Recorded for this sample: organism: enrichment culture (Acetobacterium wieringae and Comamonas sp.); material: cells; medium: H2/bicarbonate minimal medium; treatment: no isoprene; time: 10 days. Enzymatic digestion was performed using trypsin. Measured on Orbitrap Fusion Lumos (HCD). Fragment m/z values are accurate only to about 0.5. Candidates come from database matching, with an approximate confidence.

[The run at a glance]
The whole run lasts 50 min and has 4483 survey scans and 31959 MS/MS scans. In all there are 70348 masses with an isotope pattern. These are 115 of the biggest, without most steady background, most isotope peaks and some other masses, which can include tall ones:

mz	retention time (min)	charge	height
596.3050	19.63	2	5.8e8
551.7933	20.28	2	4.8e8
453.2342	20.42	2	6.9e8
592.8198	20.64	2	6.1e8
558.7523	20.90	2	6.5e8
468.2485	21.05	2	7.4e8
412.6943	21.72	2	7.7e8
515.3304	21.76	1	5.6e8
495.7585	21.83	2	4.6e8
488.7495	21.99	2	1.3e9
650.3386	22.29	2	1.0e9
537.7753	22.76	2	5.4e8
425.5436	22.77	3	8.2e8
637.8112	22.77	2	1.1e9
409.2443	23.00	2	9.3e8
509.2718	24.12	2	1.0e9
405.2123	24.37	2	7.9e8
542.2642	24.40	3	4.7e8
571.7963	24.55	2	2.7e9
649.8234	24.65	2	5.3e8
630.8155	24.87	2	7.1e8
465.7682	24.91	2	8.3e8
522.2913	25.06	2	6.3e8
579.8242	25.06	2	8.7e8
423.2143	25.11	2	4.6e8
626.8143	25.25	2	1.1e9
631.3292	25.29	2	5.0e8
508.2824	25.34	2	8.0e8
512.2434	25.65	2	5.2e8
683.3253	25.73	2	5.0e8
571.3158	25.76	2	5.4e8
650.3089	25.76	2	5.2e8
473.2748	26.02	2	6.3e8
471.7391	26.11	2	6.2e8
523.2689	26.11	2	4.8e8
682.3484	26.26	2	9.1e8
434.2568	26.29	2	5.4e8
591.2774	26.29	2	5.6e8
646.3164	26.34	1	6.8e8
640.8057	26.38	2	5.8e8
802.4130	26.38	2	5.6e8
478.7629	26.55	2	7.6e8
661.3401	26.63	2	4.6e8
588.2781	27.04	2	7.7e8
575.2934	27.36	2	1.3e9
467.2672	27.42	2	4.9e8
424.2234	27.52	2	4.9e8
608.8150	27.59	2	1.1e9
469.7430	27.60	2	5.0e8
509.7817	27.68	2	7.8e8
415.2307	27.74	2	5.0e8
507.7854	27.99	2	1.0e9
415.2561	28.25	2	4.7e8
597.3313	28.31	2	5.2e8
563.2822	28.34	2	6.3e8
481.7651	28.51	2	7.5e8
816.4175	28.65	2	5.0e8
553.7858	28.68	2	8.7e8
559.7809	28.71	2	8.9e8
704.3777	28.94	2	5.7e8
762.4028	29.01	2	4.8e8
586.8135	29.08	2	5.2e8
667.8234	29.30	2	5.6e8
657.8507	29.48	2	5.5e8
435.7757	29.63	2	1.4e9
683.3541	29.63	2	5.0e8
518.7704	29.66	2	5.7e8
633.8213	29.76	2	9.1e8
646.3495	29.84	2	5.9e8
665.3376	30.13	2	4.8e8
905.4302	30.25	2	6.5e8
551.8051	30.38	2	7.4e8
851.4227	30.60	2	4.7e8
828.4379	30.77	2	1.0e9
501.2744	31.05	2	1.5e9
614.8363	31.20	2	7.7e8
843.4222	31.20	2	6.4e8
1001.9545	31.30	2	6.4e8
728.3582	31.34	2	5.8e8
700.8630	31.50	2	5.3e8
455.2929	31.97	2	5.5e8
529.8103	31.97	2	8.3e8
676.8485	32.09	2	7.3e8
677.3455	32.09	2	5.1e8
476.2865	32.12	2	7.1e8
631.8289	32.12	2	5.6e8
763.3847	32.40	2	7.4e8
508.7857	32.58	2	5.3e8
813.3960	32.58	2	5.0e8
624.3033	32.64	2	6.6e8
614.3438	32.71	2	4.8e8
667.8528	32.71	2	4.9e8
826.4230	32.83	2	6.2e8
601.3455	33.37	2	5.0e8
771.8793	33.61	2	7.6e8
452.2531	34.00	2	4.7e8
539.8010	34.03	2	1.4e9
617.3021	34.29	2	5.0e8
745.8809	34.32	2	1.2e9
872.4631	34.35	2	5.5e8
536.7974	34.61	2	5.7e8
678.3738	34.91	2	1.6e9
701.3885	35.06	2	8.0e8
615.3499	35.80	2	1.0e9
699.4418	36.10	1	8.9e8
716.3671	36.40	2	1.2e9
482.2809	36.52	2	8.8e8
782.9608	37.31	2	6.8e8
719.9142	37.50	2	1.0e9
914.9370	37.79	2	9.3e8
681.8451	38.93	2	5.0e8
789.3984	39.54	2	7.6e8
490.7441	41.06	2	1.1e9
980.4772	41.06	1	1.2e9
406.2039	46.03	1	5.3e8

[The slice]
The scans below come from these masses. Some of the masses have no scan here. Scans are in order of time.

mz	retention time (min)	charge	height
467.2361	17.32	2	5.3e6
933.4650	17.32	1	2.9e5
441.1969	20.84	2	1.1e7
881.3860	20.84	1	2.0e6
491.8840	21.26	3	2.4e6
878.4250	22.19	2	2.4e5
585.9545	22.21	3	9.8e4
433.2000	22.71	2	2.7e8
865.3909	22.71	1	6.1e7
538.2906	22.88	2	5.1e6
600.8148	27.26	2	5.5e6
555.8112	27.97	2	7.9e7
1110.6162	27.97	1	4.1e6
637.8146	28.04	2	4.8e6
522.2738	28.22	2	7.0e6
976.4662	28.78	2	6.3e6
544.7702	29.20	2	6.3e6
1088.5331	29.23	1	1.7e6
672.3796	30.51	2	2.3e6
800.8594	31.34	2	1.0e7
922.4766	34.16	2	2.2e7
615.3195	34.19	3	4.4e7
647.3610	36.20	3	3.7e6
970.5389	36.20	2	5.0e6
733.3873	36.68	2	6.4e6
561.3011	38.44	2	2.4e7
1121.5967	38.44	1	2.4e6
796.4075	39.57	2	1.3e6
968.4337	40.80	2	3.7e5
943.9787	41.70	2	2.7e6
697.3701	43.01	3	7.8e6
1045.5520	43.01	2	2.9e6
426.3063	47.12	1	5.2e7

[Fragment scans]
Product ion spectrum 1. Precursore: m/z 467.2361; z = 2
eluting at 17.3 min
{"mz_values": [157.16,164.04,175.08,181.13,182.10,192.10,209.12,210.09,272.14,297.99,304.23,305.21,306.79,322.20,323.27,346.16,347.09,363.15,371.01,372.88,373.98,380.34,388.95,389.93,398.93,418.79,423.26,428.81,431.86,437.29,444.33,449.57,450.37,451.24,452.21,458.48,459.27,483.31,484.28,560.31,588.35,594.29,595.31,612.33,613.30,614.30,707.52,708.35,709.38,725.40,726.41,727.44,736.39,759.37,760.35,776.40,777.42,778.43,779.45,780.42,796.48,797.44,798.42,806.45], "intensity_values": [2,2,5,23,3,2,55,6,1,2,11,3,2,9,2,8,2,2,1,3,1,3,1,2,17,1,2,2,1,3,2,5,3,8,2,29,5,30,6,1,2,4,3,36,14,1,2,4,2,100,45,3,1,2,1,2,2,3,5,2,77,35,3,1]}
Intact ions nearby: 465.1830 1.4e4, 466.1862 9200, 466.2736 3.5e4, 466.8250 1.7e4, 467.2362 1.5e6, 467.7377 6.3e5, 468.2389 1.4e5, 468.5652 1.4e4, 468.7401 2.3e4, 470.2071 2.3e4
Assignment: HAIEHGNR
Estimated confidence: high
Marked peaks: 175.08 (y1); 181.13 (a2); 209.12 (b2); 304.23 (b3-H2O); 322.20 (b3); 346.16 (y3); 398.93 (y7++); 423.26 (a4); 451.24 (b4); 452.21 (b4 isotope); 458.48 (precursor-H2O++); 483.31 (y4); 484.28 (y4 isotope); 588.35 (b5); 594.29 (y5-H2O); 612.33 (y5); 613.30 (y5 isotope); 708.35 (y6-NH3); 709.38 (y6-NH3 isotope); 725.40 (y6); 726.41 (y6 isotope); 759.37 (b7); 760.35 (b7 isotope); 778.43 (y7-H2O); 779.45 (y7-NH3); 780.42 (y7-NH3 isotope); 796.48 (y7); 797.44 (y7 isotope)

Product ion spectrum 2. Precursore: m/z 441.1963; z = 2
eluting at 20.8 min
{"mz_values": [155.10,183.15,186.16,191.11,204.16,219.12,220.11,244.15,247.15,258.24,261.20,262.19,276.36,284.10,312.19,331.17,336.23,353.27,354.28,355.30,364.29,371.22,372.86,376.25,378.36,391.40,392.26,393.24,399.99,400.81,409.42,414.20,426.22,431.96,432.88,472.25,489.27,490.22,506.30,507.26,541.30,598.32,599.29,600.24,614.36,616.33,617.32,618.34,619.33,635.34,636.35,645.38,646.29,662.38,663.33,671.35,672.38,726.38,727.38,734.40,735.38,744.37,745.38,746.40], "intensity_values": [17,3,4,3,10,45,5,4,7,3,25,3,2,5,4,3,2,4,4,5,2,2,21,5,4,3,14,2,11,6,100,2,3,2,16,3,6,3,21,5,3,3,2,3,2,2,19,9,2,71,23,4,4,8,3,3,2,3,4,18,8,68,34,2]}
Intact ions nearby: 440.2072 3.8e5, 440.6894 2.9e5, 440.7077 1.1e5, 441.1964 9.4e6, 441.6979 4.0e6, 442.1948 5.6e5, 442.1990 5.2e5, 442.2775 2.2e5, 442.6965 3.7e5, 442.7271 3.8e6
Assignment: M(+15.99)VENMGGK
Estimated confidence: high
Marked peaks: 186.16 (y2-H2O); 204.16 (y2); 219.12 (a2); 244.15 (y3-NH3); 247.15 (b2); 261.20 (y3); 376.25 (b3); 392.26 (y4); 393.24 (y4 isotope); 472.25 (b4-H2O); 489.27 (y5-NH3); 506.30 (y5); 507.26 (y5 isotope); 617.32 (y6-H2O); 635.34 (y6); 636.35 (y6 isotope); 734.40 (y7)

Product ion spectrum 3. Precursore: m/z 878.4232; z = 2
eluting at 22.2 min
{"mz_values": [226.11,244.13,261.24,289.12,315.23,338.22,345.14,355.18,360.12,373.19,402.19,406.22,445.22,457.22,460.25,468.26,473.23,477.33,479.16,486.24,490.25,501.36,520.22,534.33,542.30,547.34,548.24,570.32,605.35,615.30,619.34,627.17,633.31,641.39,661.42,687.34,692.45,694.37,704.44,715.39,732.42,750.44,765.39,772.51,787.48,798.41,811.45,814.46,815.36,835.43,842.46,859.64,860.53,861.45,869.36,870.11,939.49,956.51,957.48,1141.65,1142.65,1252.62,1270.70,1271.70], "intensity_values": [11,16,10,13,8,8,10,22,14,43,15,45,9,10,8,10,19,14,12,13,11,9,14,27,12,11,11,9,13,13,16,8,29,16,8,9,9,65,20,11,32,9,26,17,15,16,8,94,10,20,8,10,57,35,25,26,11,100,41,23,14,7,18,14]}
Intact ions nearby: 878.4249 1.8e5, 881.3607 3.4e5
Assignment: ENEIEGKPSGPASAQNK
Estimated confidence: fairly high
Marked peaks: 226.11 (b2-H2O); 244.13 (b2); 261.24 (y2); 345.14 (a3); 355.18 (b3-H2O); 373.19 (b3); 460.25 (y4); 468.26 (b4-H2O); 486.24 (b4); 547.34 (y5); 605.35 (b12++); 615.30 (b5); 692.45 (y14++); 715.39 (y7); 772.51 (y8 or a7); 842.46 (y9-NH3); 869.36 (precursor-H2O++); 939.49 (y10-NH3); 956.51 (y10); 957.48 (y10 isotope); 1141.65 (y12); 1142.65 (y12 isotope); 1252.62 (y13-H2O); 1270.70 (y13); 1271.70 (y13 isotope)

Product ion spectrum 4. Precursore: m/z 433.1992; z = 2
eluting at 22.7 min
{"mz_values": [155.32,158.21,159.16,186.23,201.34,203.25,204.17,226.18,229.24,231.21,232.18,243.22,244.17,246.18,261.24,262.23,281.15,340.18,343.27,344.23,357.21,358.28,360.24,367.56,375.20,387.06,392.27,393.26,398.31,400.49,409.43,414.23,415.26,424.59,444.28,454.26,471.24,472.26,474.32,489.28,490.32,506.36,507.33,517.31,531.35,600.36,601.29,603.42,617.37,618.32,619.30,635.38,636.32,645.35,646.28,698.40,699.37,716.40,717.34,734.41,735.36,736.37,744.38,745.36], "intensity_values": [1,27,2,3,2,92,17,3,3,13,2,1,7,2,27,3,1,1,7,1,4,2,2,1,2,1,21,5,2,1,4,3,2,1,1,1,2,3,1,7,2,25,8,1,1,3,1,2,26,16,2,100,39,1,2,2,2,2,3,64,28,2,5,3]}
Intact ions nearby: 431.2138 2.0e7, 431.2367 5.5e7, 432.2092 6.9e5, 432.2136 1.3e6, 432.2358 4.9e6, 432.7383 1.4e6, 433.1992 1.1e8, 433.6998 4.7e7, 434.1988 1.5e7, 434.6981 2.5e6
Compared with scan 2, the neutral mass is about 15.99 Da lighter. The peaks in common include scan 2's y2, y3, y4, y5, y6 and y7. Shifted by that mass: scan 2's b2 to 231.21, b3 to 360.24.
Assignment: MVENMGGK
Estimated confidence: high
Marked peaks: 186.23 (y2-H2O); 203.25 (a2); 204.17 (y2); 231.21 (b2); 244.17 (y3-NH3); 261.24 (y3); 360.24 (b3); 375.20 (y4-NH3); 392.27 (y4); 393.26 (y4 isotope); 489.28 (y5-NH3); 490.32 (y5-NH3 isotope); 506.36 (y5); 507.33 (y5 isotope); 617.37 (y6-H2O); 635.38 (y6); 636.32 (y6 isotope); 717.34 (y7-NH3); 734.41 (y7); 735.36 (y7 isotope)

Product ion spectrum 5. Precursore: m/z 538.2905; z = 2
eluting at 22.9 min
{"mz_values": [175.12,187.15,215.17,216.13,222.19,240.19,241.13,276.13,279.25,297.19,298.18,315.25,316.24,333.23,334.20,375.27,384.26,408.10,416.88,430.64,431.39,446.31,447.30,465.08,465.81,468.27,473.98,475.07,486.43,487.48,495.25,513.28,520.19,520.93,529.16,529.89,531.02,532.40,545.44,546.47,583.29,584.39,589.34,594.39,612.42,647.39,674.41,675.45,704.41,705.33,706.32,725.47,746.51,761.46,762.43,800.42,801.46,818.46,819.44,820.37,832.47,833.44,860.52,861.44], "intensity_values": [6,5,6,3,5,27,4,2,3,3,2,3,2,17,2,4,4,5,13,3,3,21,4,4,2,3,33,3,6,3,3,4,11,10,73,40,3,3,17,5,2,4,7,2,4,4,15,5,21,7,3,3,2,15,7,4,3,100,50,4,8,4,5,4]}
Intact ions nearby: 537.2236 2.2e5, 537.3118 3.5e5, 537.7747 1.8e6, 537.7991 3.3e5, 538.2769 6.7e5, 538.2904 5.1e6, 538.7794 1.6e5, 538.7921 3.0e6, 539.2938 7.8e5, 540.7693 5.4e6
Assignment: EKGSEVLGTR
Estimated confidence: high
Marked peaks: 175.12 (y1); 240.19 (b2-H2O); 276.13 (y2); 297.19 (b3-H2O); 333.23 (y3); 384.26 (b4-H2O); 446.31 (y4); 447.30 (y4 isotope); 473.98 (y9++); 513.28 (b5-H2O); 529.16 (precursor-H2O++); 545.44 (y5); 546.47 (y5 isotope); 612.42 (b6-H2O); 674.41 (y6); 675.45 (y6 isotope); 725.47 (b7-H2O); 761.46 (y7); 762.43 (y7 isotope); 818.46 (y8); 819.44 (y8 isotope)

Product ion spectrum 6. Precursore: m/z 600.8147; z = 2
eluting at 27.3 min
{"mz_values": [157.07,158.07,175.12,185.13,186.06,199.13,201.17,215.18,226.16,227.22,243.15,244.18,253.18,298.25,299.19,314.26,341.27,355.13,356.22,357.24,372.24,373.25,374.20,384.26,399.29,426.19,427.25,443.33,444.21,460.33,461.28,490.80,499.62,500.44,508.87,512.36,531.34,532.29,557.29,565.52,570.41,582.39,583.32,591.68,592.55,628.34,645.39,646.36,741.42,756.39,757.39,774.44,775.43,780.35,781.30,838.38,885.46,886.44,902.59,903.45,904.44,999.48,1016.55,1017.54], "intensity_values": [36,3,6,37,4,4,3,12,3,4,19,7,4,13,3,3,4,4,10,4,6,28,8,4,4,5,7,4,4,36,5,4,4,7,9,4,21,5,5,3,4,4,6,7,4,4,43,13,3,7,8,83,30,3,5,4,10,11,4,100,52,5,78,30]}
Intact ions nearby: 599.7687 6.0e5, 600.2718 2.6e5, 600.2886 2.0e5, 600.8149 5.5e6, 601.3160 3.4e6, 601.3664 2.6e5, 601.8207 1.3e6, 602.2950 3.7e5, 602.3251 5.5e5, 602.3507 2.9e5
Assignment: ALLEENASPTR
Estimated confidence: high
Marked peaks: 157.07 (a2 or y1-H2O); 175.12 (y1); 185.13 (b2); 298.25 (b3); 356.22 (y3-NH3); 373.25 (y3); 374.20 (y3 isotope); 399.29 (a4); 427.25 (b4); 460.33 (y4); 461.28 (y4 isotope); 508.87 (y9++); 531.34 (y5); 532.29 (y5 isotope); 628.34 (y6-NH3); 645.39 (y6); 646.36 (y6 isotope); 741.42 (b7); 756.39 (y7-H2O); 757.39 (y7-NH3); 774.44 (y7); 775.43 (y7 isotope); 885.46 (y8-H2O); 886.44 (y8-NH3); 903.45 (y8); 904.44 (y8 isotope); 999.48 (y9-NH3); 1016.55 (y9); 1017.54 (y9 isotope)

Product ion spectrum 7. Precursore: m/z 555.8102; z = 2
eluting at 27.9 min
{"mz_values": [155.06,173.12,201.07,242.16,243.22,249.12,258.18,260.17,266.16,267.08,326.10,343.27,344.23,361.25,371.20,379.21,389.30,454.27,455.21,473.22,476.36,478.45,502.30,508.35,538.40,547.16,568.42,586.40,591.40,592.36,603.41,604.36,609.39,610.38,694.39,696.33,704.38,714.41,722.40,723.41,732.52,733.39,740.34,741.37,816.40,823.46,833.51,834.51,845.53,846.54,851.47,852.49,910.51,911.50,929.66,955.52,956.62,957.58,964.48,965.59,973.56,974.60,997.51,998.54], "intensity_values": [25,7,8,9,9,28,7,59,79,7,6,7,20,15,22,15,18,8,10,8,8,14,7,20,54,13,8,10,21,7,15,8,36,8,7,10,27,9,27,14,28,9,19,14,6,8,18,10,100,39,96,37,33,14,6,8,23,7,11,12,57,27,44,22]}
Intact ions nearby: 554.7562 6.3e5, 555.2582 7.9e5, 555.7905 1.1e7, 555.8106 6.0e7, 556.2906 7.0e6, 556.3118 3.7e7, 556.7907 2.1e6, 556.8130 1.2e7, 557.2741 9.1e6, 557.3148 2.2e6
Assignment: HQIETIELK
Estimated confidence: high
Marked peaks: 242.16 (y2-H2O); 243.22 (y2-NH3); 249.12 (b2-NH3); 260.17 (y2); 266.16 (b2); 361.25 (b3-H2O); 379.21 (b3); 389.30 (y3); 502.30 (y4); 508.35 (b4); 586.40 (y5-NH3); 591.40 (b5-H2O); 603.41 (y5); 604.36 (y5 isotope); 609.39 (b5); 610.38 (b5 isotope); 694.39 (a6); 704.38 (b6-H2O); 714.41 (y6-H2O); 722.40 (b6); 723.41 (b6 isotope); 732.52 (y6); 733.39 (y6 isotope); 823.46 (a7); 833.51 (b7-H2O); 834.51 (b7-H2O isotope); 845.53 (y7); 846.54 (y7 isotope); 851.47 (b7); 852.49 (b7 isotope); 964.48 (b8); 973.56 (y8); 974.60 (y8 isotope)

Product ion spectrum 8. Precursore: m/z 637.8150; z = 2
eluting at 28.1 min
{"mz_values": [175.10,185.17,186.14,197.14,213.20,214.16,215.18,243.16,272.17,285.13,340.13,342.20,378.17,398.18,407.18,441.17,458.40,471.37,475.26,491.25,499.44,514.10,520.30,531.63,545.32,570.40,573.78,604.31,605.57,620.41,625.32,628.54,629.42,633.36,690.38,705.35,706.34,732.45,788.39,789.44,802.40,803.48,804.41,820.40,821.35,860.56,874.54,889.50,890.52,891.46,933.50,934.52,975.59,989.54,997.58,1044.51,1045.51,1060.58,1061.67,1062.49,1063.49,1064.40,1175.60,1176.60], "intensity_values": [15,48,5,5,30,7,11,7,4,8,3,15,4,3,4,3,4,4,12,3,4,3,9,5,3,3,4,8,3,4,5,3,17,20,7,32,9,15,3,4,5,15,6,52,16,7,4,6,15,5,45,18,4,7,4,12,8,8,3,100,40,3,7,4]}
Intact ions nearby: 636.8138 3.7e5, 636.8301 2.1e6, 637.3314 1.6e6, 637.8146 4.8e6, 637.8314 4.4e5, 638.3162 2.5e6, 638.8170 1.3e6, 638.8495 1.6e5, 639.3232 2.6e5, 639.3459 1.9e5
Assignment: VIEIDTENADR
Estimated confidence: high
Marked peaks: 175.10 (y1); 185.17 (a2); 213.20 (b2); 272.17 (y2-H2O); 342.20 (b3); 475.26 (y4); 570.40 (b5); 604.31 (y5); 705.35 (y6); 706.34 (y6 isotope); 802.40 (y7-H2O); 820.40 (y7); 821.35 (y7 isotope); 933.50 (y8); 934.52 (y8 isotope); 1044.51 (y9-H2O); 1062.49 (y9); 1063.49 (y9 isotope); 1175.60 (y10); 1176.60 (y10 isotope)

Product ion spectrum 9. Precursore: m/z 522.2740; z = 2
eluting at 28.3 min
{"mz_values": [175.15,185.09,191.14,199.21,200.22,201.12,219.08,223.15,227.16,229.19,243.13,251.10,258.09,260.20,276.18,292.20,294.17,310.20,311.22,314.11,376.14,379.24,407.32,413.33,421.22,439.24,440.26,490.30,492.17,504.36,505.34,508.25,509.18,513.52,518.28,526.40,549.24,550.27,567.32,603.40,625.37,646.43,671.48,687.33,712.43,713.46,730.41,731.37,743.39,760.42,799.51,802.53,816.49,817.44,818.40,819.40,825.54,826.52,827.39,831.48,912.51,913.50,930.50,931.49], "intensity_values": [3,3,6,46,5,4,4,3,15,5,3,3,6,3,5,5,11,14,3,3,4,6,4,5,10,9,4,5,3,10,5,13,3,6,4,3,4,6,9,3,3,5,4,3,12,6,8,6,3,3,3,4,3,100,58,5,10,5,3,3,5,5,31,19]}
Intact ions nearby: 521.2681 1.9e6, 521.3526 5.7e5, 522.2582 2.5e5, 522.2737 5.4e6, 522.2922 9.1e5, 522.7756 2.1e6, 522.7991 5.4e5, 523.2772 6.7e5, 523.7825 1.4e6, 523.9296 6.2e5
Assignment: ILSYQEYK
Estimated confidence: high
Marked peaks: 199.21 (a2); 227.16 (b2); 292.20 (y2-H2O); 310.20 (y2); 421.22 (y3-H2O); 439.24 (y3); 549.24 (y4-H2O); 550.27 (y4-NH3); 567.32 (y4); 712.43 (y5-H2O); 713.46 (y5-H2O isotope); 730.41 (y5); 817.44 (y6); 818.40 (y6 isotope); 912.51 (y7-H2O); 930.50 (y7); 931.49 (y7 isotope)

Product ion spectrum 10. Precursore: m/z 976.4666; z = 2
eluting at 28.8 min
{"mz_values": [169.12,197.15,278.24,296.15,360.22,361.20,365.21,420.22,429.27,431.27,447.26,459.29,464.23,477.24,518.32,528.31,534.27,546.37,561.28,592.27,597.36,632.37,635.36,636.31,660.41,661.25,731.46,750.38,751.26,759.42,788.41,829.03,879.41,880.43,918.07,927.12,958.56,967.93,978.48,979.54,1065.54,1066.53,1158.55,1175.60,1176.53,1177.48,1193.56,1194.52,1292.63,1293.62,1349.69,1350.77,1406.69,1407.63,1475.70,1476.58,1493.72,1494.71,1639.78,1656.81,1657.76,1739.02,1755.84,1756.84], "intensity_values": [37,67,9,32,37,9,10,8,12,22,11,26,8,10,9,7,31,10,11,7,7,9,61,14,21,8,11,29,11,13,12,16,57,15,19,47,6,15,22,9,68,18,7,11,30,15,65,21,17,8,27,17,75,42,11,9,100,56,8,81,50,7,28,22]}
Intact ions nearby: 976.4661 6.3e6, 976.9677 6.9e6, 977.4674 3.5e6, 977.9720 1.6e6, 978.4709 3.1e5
Assignment: VPVYSGGVQSVEDTGGSGEK
Estimated confidence: high
Marked peaks: 169.12 (a2); 197.15 (b2); 278.24 (b3-H2O); 296.15 (b3); 420.22 (y4); 431.27 (a4); 459.29 (b4); 477.24 (y5); 518.32 (a5); 528.31 (b5-H2O); 534.27 (y6); 546.37 (b5); 597.36 (y12++); 632.37 (a7); 635.36 (y7); 636.31 (y7 isotope); 660.41 (b7); 661.25 (b7 isotope); 731.46 (a8); 750.38 (y8); 751.26 (y8 isotope); 759.42 (b8); 829.03 (y17++); 879.41 (y9); 880.43 (y9 isotope); 918.07 (y19-H2O++); 927.12 (y19++); 978.48 (y10); 979.54 (y10 isotope); 1065.54 (y11); 1066.53 (y11 isotope); 1175.60 (y12-H2O); 1176.53 (y12-NH3); 1177.48 (y12-NH3 isotope); 1193.56 (y12); 1194.52 (y12 isotope); 1292.63 (y13); 1293.62 (y13 isotope); 1349.69 (y14); 1350.77 (y14 isotope); 1406.69 (y15); 1407.63 (y15 isotope); 1475.70 (b15); 1476.58 (b15 isotope); 1493.72 (y16); 1494.71 (y16 isotope); 1639.78 (y17-NH3); 1656.81 (y17); 1657.76 (y17 isotope); 1755.84 (y18); 1756.84 (y18 isotope)

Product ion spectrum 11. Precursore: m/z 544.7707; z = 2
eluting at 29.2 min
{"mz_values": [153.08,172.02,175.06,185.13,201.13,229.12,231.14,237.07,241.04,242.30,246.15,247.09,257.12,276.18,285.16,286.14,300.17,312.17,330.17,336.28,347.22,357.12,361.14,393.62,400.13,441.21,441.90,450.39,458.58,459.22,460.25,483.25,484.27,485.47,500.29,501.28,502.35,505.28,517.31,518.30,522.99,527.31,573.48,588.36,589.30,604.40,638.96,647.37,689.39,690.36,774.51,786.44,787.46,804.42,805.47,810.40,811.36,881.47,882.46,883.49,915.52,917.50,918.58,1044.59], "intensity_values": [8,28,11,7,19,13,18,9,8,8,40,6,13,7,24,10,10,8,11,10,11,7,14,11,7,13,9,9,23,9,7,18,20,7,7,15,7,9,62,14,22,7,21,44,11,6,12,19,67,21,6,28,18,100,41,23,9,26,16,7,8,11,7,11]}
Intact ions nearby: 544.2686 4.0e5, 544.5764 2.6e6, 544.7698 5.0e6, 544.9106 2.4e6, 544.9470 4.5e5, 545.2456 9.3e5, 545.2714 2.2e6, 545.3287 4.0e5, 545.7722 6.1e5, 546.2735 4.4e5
Assignment: (+43.01)-GALDTAGVDAR
Estimated confidence: fairly high
Marked peaks: 172.02 (b2); 175.06 (y1); 229.12 (y2-NH3); 246.15 (y2); 257.12 (a3); 285.16 (b3); 361.14 (y3); 400.13 (b4); 459.22 (y9++); 460.25 (y4); 483.25 (b5-H2O); 500.29 (y5-NH3); 501.28 (b5); 502.35 (b5 isotope); 517.31 (y5); 518.30 (y5 isotope); 588.36 (y6); 589.30 (y6 isotope); 689.39 (y7); 690.36 (y7 isotope); 786.44 (y8-H2O); 787.46 (y8-H2O isotope); 804.42 (y8); 805.47 (y8 isotope); 917.50 (y9); 918.58 (y9 isotope)

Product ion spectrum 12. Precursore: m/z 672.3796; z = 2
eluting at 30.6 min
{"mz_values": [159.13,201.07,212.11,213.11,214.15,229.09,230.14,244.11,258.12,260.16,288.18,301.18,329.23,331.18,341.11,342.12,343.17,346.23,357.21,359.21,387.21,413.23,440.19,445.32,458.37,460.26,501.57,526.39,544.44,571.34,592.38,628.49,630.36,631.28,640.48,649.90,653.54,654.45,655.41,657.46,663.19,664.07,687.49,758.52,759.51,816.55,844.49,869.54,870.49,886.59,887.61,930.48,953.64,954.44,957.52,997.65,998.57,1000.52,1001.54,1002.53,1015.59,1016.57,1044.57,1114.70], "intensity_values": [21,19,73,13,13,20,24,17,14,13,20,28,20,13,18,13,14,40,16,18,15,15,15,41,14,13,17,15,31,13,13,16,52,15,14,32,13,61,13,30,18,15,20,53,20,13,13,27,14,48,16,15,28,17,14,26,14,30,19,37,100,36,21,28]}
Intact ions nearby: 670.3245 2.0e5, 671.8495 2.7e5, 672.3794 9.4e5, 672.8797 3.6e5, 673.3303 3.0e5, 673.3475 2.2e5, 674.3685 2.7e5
Assignment: ASAVEQTLVVGAAK
Estimated confidence: high
Marked peaks: 159.13 (b2); 212.11 (b3-H2O); 230.14 (b3); 301.18 (a4); 329.23 (b4); 346.23 (y4); 440.19 (b5-H2O); 445.32 (y5); 458.37 (b5); 526.39 (y6-H2O); 544.44 (y6); 640.48 (y7-NH3); 657.46 (y7); 687.49 (b7); 758.52 (y8); 759.51 (y8 isotope); 869.54 (y9-NH3); 870.49 (y9-NH3 isotope); 886.59 (y9); 887.61 (y9 isotope); 997.65 (y10-H2O); 1015.59 (y10); 1016.57 (y10 isotope); 1114.70 (y11)

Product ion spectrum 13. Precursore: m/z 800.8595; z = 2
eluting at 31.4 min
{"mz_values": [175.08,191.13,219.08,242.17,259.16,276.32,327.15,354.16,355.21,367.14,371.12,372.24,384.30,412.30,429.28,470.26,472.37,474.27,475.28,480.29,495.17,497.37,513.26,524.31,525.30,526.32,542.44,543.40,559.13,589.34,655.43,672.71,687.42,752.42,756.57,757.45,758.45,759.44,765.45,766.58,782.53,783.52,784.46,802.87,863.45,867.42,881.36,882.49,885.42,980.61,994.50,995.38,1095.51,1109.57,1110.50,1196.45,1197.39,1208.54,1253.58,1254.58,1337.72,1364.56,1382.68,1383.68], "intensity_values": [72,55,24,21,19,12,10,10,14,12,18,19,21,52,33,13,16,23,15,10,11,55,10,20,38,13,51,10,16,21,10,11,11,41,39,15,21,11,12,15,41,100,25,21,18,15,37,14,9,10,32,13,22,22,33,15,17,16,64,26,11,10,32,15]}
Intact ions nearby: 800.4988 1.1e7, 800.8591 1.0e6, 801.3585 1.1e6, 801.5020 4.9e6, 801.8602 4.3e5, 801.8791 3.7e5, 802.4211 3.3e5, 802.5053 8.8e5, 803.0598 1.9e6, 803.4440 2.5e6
Assignment: AFEGSDLEYDEAVR
Estimated confidence: high
Marked peaks: 175.08 (y1); 191.13 (a2); 219.08 (b2); 327.15 (y3-H2O); 474.27 (y4); 589.34 (y5); 752.42 (y6); 765.45 (y13++); 881.36 (y7); 882.49 (y7 isotope); 994.50 (y8); 995.38 (y8 isotope); 1109.57 (y9); 1196.45 (y10); 1253.58 (y11); 1254.58 (y11 isotope); 1382.68 (y12); 1383.68 (y12 isotope)

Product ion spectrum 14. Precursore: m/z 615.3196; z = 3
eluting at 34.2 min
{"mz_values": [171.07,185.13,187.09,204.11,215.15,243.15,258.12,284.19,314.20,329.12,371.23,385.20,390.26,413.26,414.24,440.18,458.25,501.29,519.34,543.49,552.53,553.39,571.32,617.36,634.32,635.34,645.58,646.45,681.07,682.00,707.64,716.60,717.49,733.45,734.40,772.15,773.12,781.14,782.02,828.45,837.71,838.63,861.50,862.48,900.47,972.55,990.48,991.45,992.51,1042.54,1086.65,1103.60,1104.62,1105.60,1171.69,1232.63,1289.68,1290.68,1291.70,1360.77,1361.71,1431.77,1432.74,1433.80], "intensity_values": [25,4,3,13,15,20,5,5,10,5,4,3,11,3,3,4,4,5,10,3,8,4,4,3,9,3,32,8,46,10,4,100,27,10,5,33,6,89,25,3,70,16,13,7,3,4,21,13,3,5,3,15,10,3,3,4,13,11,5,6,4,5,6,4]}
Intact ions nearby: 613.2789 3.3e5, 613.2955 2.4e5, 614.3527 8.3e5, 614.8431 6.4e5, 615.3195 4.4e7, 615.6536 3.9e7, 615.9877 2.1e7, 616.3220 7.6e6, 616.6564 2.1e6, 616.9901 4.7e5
Assignment: AVIEAAGEIEKVDEWGK
Estimated confidence: high
Marked peaks: 171.07 (b2); 187.09 (y2-NH3); 204.11 (y2); 284.19 (b3); 371.23 (b8++); 390.26 (y3); 413.26 (b4); 501.29 (y4-H2O); 519.34 (y4); 543.49 (y9-H2O++); 552.53 (y9++); 634.32 (y5); 635.34 (y5 isotope); 645.58 (y11++); 681.07 (y12++); 716.60 (y13++); 733.45 (y6); 734.40 (y6 isotope); 772.15 (y14-H2O++); 781.14 (y14++); 828.45 (y15-H2O++); 837.71 (y15++); 861.50 (y7); 862.48 (y7 isotope); 972.55 (y8-H2O); 990.48 (y8); 991.45 (y8 isotope); 1103.60 (y9); 1104.62 (y9 isotope); 1232.63 (y10); 1289.68 (y11); 1290.68 (y11 isotope); 1360.77 (y12); 1361.71 (y12 isotope); 1431.77 (y13)

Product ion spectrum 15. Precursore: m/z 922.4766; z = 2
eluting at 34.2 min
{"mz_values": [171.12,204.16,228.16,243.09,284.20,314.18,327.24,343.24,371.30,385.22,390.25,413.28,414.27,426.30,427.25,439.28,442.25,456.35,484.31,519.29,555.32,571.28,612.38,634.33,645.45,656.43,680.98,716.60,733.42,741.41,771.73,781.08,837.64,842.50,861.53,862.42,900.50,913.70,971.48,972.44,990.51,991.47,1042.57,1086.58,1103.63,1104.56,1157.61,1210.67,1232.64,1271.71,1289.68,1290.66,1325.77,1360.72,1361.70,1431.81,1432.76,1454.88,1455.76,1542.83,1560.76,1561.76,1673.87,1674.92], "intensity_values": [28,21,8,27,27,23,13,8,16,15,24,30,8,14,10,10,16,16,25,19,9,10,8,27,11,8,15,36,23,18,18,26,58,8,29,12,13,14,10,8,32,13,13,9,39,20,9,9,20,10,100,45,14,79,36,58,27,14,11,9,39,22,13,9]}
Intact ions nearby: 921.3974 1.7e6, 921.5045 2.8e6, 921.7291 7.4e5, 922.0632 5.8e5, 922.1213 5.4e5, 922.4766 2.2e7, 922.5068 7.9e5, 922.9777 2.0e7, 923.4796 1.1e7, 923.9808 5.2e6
Same neutral mass as scan 14, in a different charge state and at about the same time. Shared peaks include that scan's y11, y11++, y12, y12++, y13, y13++, y14++ and y15++.
Assignment: AVIEAAGEIEKVDEWGK
Estimated confidence: high
Marked peaks: 171.12 (b2); 204.16 (y2); 284.20 (b3); 385.22 (a4); 390.25 (y3); 413.28 (b4); 414.27 (b4 isotope); 456.35 (a5); 484.31 (b5); 519.29 (y4); 555.32 (b6); 612.38 (b7); 634.33 (y5); 645.45 (y11++); 680.98 (y12++); 716.60 (y13++); 733.42 (y6); 741.41 (b8); 781.08 (y14++); 837.64 (y15++); 861.53 (y7); 862.42 (y7 isotope); 913.70 (precursor-H2O++); 990.51 (y8); 991.47 (y8 isotope); 1086.58 (y9-NH3); 1103.63 (y9); 1104.56 (y9 isotope); 1210.67 (b12); 1232.64 (y10); 1271.71 (y11-H2O); 1289.68 (y11); 1290.66 (y11 isotope); 1325.77 (b13); 1360.72 (y12); 1361.70 (y12 isotope); 1431.81 (y13); 1432.76 (y13 isotope); 1454.88 (b14); 1455.76 (b14 isotope); 1542.83 (y14-H2O); 1560.76 (y14); 1561.76 (y14 isotope); 1673.87 (y15); 1674.92 (y15 isotope)

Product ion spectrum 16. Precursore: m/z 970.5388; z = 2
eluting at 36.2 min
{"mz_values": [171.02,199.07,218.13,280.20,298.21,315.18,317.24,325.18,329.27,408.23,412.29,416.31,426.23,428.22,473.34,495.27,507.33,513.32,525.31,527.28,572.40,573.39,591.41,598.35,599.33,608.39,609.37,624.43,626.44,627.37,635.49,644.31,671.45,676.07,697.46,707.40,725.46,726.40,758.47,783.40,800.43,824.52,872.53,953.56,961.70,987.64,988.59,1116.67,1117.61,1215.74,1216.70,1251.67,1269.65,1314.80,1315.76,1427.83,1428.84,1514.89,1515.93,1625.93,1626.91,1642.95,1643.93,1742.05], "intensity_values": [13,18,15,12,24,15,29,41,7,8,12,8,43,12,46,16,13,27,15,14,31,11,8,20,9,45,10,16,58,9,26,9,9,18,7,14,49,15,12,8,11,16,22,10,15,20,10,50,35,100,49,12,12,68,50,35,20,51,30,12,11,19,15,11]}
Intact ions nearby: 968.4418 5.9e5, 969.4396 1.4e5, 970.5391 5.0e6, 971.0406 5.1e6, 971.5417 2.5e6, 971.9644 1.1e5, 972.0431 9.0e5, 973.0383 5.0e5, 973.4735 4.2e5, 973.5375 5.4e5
Assignment: TPVQSLVVEDNSVVGVVAK
Estimated confidence: high
Marked peaks: 171.02 (a2); 199.07 (b2); 218.13 (y2); 280.20 (b3-H2O); 298.21 (b3); 317.24 (y3); 408.23 (b4-H2O); 416.31 (y4); 426.23 (b4); 473.34 (y5); 495.27 (b5-H2O); 513.32 (b5); 572.40 (y6); 573.39 (y6 isotope); 598.35 (a6); 608.39 (b6-H2O or y12++); 626.44 (b6); 627.37 (b6 isotope); 671.45 (y7); 697.46 (a7); 707.40 (b7-H2O); 725.46 (b7); 726.40 (b7 isotope); 758.47 (y8); 824.52 (b8); 872.53 (y9); 953.56 (b9); 961.70 (precursor-H2O++); 987.64 (y10); 988.59 (y10 isotope); 1116.67 (y11); 1117.61 (y11 isotope); 1215.74 (y12); 1216.70 (y12 isotope); 1251.67 (b12-H2O); 1269.65 (b12); 1314.80 (y13); 1315.76 (y13 isotope); 1427.83 (y14); 1428.84 (y14 isotope); 1514.89 (y15); 1515.93 (y15 isotope); 1625.93 (y16-NH3); 1626.91 (y16-NH3 isotope); 1642.95 (y16); 1643.93 (y16 isotope); 1742.05 (y17)

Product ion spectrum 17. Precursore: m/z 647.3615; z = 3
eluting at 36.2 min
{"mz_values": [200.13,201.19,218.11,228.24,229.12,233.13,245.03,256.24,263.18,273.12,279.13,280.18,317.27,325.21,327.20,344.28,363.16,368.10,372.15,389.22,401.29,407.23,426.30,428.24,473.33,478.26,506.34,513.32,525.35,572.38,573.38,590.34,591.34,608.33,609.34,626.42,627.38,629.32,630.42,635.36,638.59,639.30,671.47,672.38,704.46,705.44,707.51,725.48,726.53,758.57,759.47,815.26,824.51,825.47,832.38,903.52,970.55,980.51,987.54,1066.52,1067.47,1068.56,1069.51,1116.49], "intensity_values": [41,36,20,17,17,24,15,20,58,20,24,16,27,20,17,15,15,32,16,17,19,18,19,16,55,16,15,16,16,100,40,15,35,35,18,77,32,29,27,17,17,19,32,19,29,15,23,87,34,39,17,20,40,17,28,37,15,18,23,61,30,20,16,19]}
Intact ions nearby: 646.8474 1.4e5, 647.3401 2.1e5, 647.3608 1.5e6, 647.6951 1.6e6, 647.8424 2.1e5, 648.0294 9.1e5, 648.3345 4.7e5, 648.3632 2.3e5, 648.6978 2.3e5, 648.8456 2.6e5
The same neutral mass as scan 16, at another charge and at about the same time. Shared peaks include scan 16's y2, y3, y5, y6, y7, y8, y10 and y11.
Assignment: TPVQSLVVEDNSVVGVVAK
Estimated confidence: high
Marked peaks: 200.13 (y2-H2O); 218.11 (y2); 317.27 (y3); 426.30 (b4); 473.33 (y5); 513.32 (b5); 572.38 (y6); 573.38 (y6 isotope); 608.33 (y12++); 626.42 (b6); 627.38 (b6 isotope); 635.36 (b12++); 671.47 (y7); 672.38 (y7 isotope); 707.51 (b7-H2O); 725.48 (b7); 726.53 (b7 isotope); 758.57 (y8); 759.47 (y8 isotope); 824.51 (b8); 825.47 (b8 isotope); 970.55 (y10-NH3); 987.54 (y10); 1116.49 (y11)

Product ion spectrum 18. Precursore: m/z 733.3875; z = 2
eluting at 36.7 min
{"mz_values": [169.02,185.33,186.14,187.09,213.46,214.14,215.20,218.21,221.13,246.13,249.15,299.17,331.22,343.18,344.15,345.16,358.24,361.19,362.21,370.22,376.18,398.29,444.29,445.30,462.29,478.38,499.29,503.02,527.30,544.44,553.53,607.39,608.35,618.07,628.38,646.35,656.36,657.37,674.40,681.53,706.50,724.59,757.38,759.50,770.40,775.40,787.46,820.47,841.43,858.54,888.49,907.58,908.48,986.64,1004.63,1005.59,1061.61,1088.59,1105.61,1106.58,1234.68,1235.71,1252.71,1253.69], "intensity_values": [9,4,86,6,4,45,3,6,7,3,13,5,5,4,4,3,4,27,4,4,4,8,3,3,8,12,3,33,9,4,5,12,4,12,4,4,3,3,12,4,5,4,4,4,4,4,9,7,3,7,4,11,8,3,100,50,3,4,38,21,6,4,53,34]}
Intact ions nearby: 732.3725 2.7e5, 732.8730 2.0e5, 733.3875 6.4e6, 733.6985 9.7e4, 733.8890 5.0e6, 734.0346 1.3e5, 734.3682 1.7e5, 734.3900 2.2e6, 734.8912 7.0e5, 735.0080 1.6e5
Assignment: NVFTPSNVEFLAK
Estimated confidence: high
Marked peaks: 186.14 (a2); 214.14 (b2); 218.21 (y2); 331.22 (y3); 343.18 (b3-H2O); 361.19 (b3); 362.21 (b3 isotope); 444.29 (b4-H2O); 445.30 (b4-NH3); 462.29 (b4); 478.38 (y4); 503.02 (y9++); 553.53 (y10++); 607.39 (y5); 608.35 (y5 isotope); 618.07 (y11-H2O++); 628.38 (b6-H2O); 646.35 (b6); 706.50 (y6); 724.59 (precursor-H2O++); 820.47 (y7); 841.43 (b8-H2O); 907.58 (y8); 908.48 (y8 isotope); 986.64 (y9-H2O); 1004.63 (y9); 1005.59 (y9 isotope); 1088.59 (y10-NH3); 1105.61 (y10); 1106.58 (y10 isotope); 1234.68 (y11-H2O); 1252.71 (y11); 1253.69 (y11 isotope)

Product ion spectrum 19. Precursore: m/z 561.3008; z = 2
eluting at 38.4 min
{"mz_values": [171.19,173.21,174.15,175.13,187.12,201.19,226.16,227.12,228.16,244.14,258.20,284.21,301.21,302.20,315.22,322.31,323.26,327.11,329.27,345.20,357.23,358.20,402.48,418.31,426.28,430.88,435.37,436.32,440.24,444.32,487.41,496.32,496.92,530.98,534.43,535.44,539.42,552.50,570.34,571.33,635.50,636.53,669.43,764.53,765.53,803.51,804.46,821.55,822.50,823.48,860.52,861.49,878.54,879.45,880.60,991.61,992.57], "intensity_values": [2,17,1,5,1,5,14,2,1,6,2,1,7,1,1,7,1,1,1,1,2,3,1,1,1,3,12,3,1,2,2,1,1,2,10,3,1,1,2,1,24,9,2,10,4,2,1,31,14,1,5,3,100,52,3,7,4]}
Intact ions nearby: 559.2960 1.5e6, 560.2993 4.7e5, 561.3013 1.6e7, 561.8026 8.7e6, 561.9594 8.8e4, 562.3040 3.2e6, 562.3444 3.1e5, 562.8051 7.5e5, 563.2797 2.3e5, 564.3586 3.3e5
Assignment: (+43.01)-SLGGETVLFR
Estimated confidence: fairly high
Marked peaks: 175.13 (y1); 226.16 (b2-H2O); 244.14 (b2); 301.21 (b3); 322.31 (y2); 358.20 (b4); 430.88 (y8-H2O++); 435.37 (y3); 436.32 (y3 isotope); 534.43 (y4); 535.44 (y4 isotope); 570.34 (b6-H2O); 571.33 (b6-H2O isotope); 635.50 (y5); 636.53 (y5 isotope); 764.53 (y6); 765.53 (y6 isotope); 821.55 (y7); 822.50 (y7 isotope); 860.52 (y8-H2O); 878.54 (y8); 879.45 (y8 isotope); 991.61 (y9); 992.57 (y9 isotope)

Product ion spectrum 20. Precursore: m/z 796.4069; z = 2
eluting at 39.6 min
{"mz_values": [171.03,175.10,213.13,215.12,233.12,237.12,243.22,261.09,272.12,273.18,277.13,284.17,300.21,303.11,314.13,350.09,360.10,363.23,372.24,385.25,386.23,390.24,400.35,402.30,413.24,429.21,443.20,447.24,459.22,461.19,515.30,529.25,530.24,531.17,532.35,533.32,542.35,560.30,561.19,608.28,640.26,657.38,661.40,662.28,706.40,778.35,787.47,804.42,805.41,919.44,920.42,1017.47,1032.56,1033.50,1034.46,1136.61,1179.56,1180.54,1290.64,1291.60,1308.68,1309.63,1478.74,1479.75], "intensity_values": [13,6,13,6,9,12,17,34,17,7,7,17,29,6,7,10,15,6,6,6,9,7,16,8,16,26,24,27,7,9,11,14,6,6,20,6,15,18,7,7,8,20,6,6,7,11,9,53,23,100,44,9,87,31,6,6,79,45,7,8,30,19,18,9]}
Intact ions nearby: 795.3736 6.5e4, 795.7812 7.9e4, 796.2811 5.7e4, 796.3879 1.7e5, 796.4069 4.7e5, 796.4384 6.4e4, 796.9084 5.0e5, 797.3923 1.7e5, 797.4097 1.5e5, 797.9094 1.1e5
Assignment: IGLEFIDFQEQPR
Estimated confidence: high
Marked peaks: 171.03 (b2); 175.10 (y1); 272.12 (y2); 284.17 (b3); 385.25 (a4); 400.35 (y3); 413.24 (b4); 529.25 (y4); 530.24 (y4 isotope); 532.35 (a5); 542.35 (b5-H2O); 560.30 (b5); 561.19 (b5 isotope); 640.26 (y5-NH3); 657.38 (y5); 787.47 (precursor-H2O++); 804.42 (y6); 805.41 (y6 isotope); 919.44 (y7); 920.42 (y7 isotope); 1032.56 (y8); 1033.50 (y8 isotope); 1179.56 (y9); 1180.54 (y9 isotope); 1290.64 (y10-H2O); 1291.60 (y10-NH3); 1308.68 (y10); 1309.63 (y10 isotope); 1478.74 (y12); 1479.75 (y12 isotope)

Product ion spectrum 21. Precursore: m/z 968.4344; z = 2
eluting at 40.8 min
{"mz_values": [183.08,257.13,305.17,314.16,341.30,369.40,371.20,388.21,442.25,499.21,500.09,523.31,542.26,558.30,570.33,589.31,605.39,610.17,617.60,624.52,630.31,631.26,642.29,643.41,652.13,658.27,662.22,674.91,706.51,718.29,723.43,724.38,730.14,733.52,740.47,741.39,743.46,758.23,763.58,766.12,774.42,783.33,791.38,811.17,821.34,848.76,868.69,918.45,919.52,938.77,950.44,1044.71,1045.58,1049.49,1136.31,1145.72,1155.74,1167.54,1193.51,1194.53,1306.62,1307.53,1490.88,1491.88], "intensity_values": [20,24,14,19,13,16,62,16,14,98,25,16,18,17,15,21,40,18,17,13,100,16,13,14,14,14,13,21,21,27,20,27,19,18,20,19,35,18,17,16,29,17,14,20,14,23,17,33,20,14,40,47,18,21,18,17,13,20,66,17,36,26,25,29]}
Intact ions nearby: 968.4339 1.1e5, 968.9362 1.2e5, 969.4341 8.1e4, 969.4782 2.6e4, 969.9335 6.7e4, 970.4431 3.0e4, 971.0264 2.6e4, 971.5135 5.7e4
Assignment: (-17.03)-QMQQMLGSMAEINDASAK
Estimated confidence: high
Marked peaks: 305.17 (y3); 371.20 (b3); 499.21 (b4); 500.09 (b4 isotope); 605.39 (y6); 630.31 (b5); 631.26 (b5 isotope); 718.29 (y7); 743.46 (b6); 783.33 (b7-NH3); 918.45 (y9); 919.52 (y9 isotope); 1049.49 (y10); 1193.51 (y12); 1194.53 (y12 isotope); 1306.62 (y13); 1307.53 (y13 isotope)

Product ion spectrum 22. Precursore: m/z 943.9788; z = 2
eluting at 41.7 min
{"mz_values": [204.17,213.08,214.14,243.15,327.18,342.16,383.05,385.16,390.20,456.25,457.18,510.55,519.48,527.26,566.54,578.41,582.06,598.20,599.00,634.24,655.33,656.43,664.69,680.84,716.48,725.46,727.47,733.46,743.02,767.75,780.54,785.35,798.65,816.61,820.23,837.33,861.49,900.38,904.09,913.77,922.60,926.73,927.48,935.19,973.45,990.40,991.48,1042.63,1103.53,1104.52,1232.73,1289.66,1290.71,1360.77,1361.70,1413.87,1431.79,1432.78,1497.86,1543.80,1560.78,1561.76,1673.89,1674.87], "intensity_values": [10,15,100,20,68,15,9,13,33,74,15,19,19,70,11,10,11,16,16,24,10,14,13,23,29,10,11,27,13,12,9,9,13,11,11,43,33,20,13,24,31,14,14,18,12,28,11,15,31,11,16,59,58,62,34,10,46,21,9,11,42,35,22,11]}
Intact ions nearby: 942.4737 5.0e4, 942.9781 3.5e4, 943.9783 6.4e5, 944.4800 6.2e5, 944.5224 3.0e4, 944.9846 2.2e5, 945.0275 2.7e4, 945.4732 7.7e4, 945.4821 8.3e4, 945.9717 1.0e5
Compared with scan 15, the neutral mass is about 43.00 Da heavier. The peaks in common include that scan's y11, y12, y12++, y13, y13++, y14, y15 and y15++. Shifted by that mass: that scan's b2 to 214.14, b3 to 327.18, b4 to 456.25, b5 to 527.26, b6 to 598.20.
Assignment: (+43.01)-AVIEAAGEIEKVDEWGK
Estimated confidence: fairly high
Marked peaks: 204.17 (y2); 214.14 (b2); 327.18 (b3); 390.20 (y3); 456.25 (b4); 457.18 (b4 isotope); 527.26 (b5); 598.20 (b6); 634.24 (y5); 655.33 (b7); 680.84 (y12++); 716.48 (y13++); 733.46 (y6); 837.33 (y15++); 861.49 (y7); 935.19 (precursor-H2O++); 973.45 (y8-NH3); 990.40 (y8); 991.48 (y8 isotope); 1103.53 (y9); 1104.52 (y9 isotope); 1232.73 (y10); 1289.66 (y11); 1290.71 (y11 isotope); 1360.77 (y12); 1361.70 (y12 isotope); 1431.79 (y13); 1432.78 (y13 isotope); 1497.86 (b14); 1543.80 (y14-NH3); 1560.78 (y14); 1561.76 (y14 isotope); 1673.89 (y15); 1674.87 (y15 isotope)

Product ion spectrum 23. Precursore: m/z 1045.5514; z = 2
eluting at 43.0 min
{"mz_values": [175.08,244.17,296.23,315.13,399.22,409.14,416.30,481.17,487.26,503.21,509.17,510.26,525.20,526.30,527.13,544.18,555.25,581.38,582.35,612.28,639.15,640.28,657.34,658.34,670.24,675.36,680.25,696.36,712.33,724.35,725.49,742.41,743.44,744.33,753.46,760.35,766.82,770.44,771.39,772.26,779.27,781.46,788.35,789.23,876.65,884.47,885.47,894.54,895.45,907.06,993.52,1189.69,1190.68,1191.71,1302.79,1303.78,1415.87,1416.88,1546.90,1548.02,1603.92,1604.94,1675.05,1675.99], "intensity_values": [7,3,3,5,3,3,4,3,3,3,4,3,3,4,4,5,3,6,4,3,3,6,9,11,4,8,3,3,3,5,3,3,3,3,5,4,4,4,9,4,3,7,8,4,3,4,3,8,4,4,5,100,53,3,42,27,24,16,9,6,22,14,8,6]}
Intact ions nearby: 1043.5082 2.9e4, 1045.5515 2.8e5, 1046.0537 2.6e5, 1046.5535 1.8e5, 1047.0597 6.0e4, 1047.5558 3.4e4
Assignment: TANEAGMIIPVVITVYQDR
Estimated confidence: high
Marked peaks: 175.08 (y1); 399.22 (b4-NH3); 416.30 (b4); 487.26 (b5); 526.30 (b6-H2O); 544.18 (b6); 581.38 (y4); 657.34 (b7-H2O); 658.34 (b7-NH3); 675.36 (b7); 680.25 (y5); 760.35 (a8); 770.44 (b8-H2O); 771.39 (b8-NH3); 772.26 (b8-NH3 isotope); 781.46 (y6); 788.35 (b8); 789.23 (b8 isotope); 884.47 (b9-NH3); 894.54 (y7); 895.45 (y7 isotope); 993.52 (y8); 1189.69 (y10); 1190.68 (y10 isotope); 1302.79 (y11); 1303.78 (y11 isotope); 1415.87 (y12); 1416.88 (y12 isotope); 1546.90 (y13); 1548.02 (y13 isotope); 1603.92 (y14); 1604.94 (y14 isotope); 1675.05 (y15); 1675.99 (y15 isotope)

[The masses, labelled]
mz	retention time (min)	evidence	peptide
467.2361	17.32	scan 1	HAIEHGNR
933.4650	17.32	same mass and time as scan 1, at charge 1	HAIEHGNR
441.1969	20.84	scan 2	M(+15.99)VENMGGK
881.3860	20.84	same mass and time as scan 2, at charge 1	M(+15.99)VENMGGK
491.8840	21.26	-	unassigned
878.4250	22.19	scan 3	ENEIEGKPSGPASAQNK
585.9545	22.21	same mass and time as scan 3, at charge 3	ENEIEGKPSGPASAQNK
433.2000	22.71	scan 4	MVENMGGK
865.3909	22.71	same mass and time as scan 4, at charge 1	MVENMGGK
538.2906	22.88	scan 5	EKGSEVLGTR
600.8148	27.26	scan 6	ALLEENASPTR
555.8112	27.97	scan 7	HQIETIELK
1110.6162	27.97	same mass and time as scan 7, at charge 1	HQIETIELK
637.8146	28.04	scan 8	VIEIDTENADR
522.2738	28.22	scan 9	ILSYQEYK
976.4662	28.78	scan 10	VPVYSGGVQSVEDTGGSGEK
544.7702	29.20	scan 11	(+43.01)-GALDTAGVDAR
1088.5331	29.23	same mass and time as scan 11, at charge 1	(+43.01)-GALDTAGVDAR
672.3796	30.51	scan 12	ASAVEQTLVVGAAK
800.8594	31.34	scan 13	AFEGSDLEYDEAVR
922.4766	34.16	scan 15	AVIEAAGEIEKVDEWGK
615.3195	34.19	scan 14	AVIEAAGEIEKVDEWGK
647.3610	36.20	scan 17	TPVQSLVVEDNSVVGVVAK
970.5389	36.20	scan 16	TPVQSLVVEDNSVVGVVAK
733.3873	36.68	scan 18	NVFTPSNVEFLAK
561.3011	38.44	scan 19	(+43.01)-SLGGETVLFR
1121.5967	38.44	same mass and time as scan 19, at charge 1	(+43.01)-SLGGETVLFR
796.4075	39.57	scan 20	IGLEFIDFQEQPR
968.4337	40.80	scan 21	(-17.03)-QMQQMLGSMAEINDASAK
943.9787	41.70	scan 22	(+43.01)-AVIEAAGEIEKVDEWGK
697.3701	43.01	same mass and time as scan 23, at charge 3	TANEAGMIIPVVITVYQDR
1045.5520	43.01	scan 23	TANEAGMIIPVVITVYQDR
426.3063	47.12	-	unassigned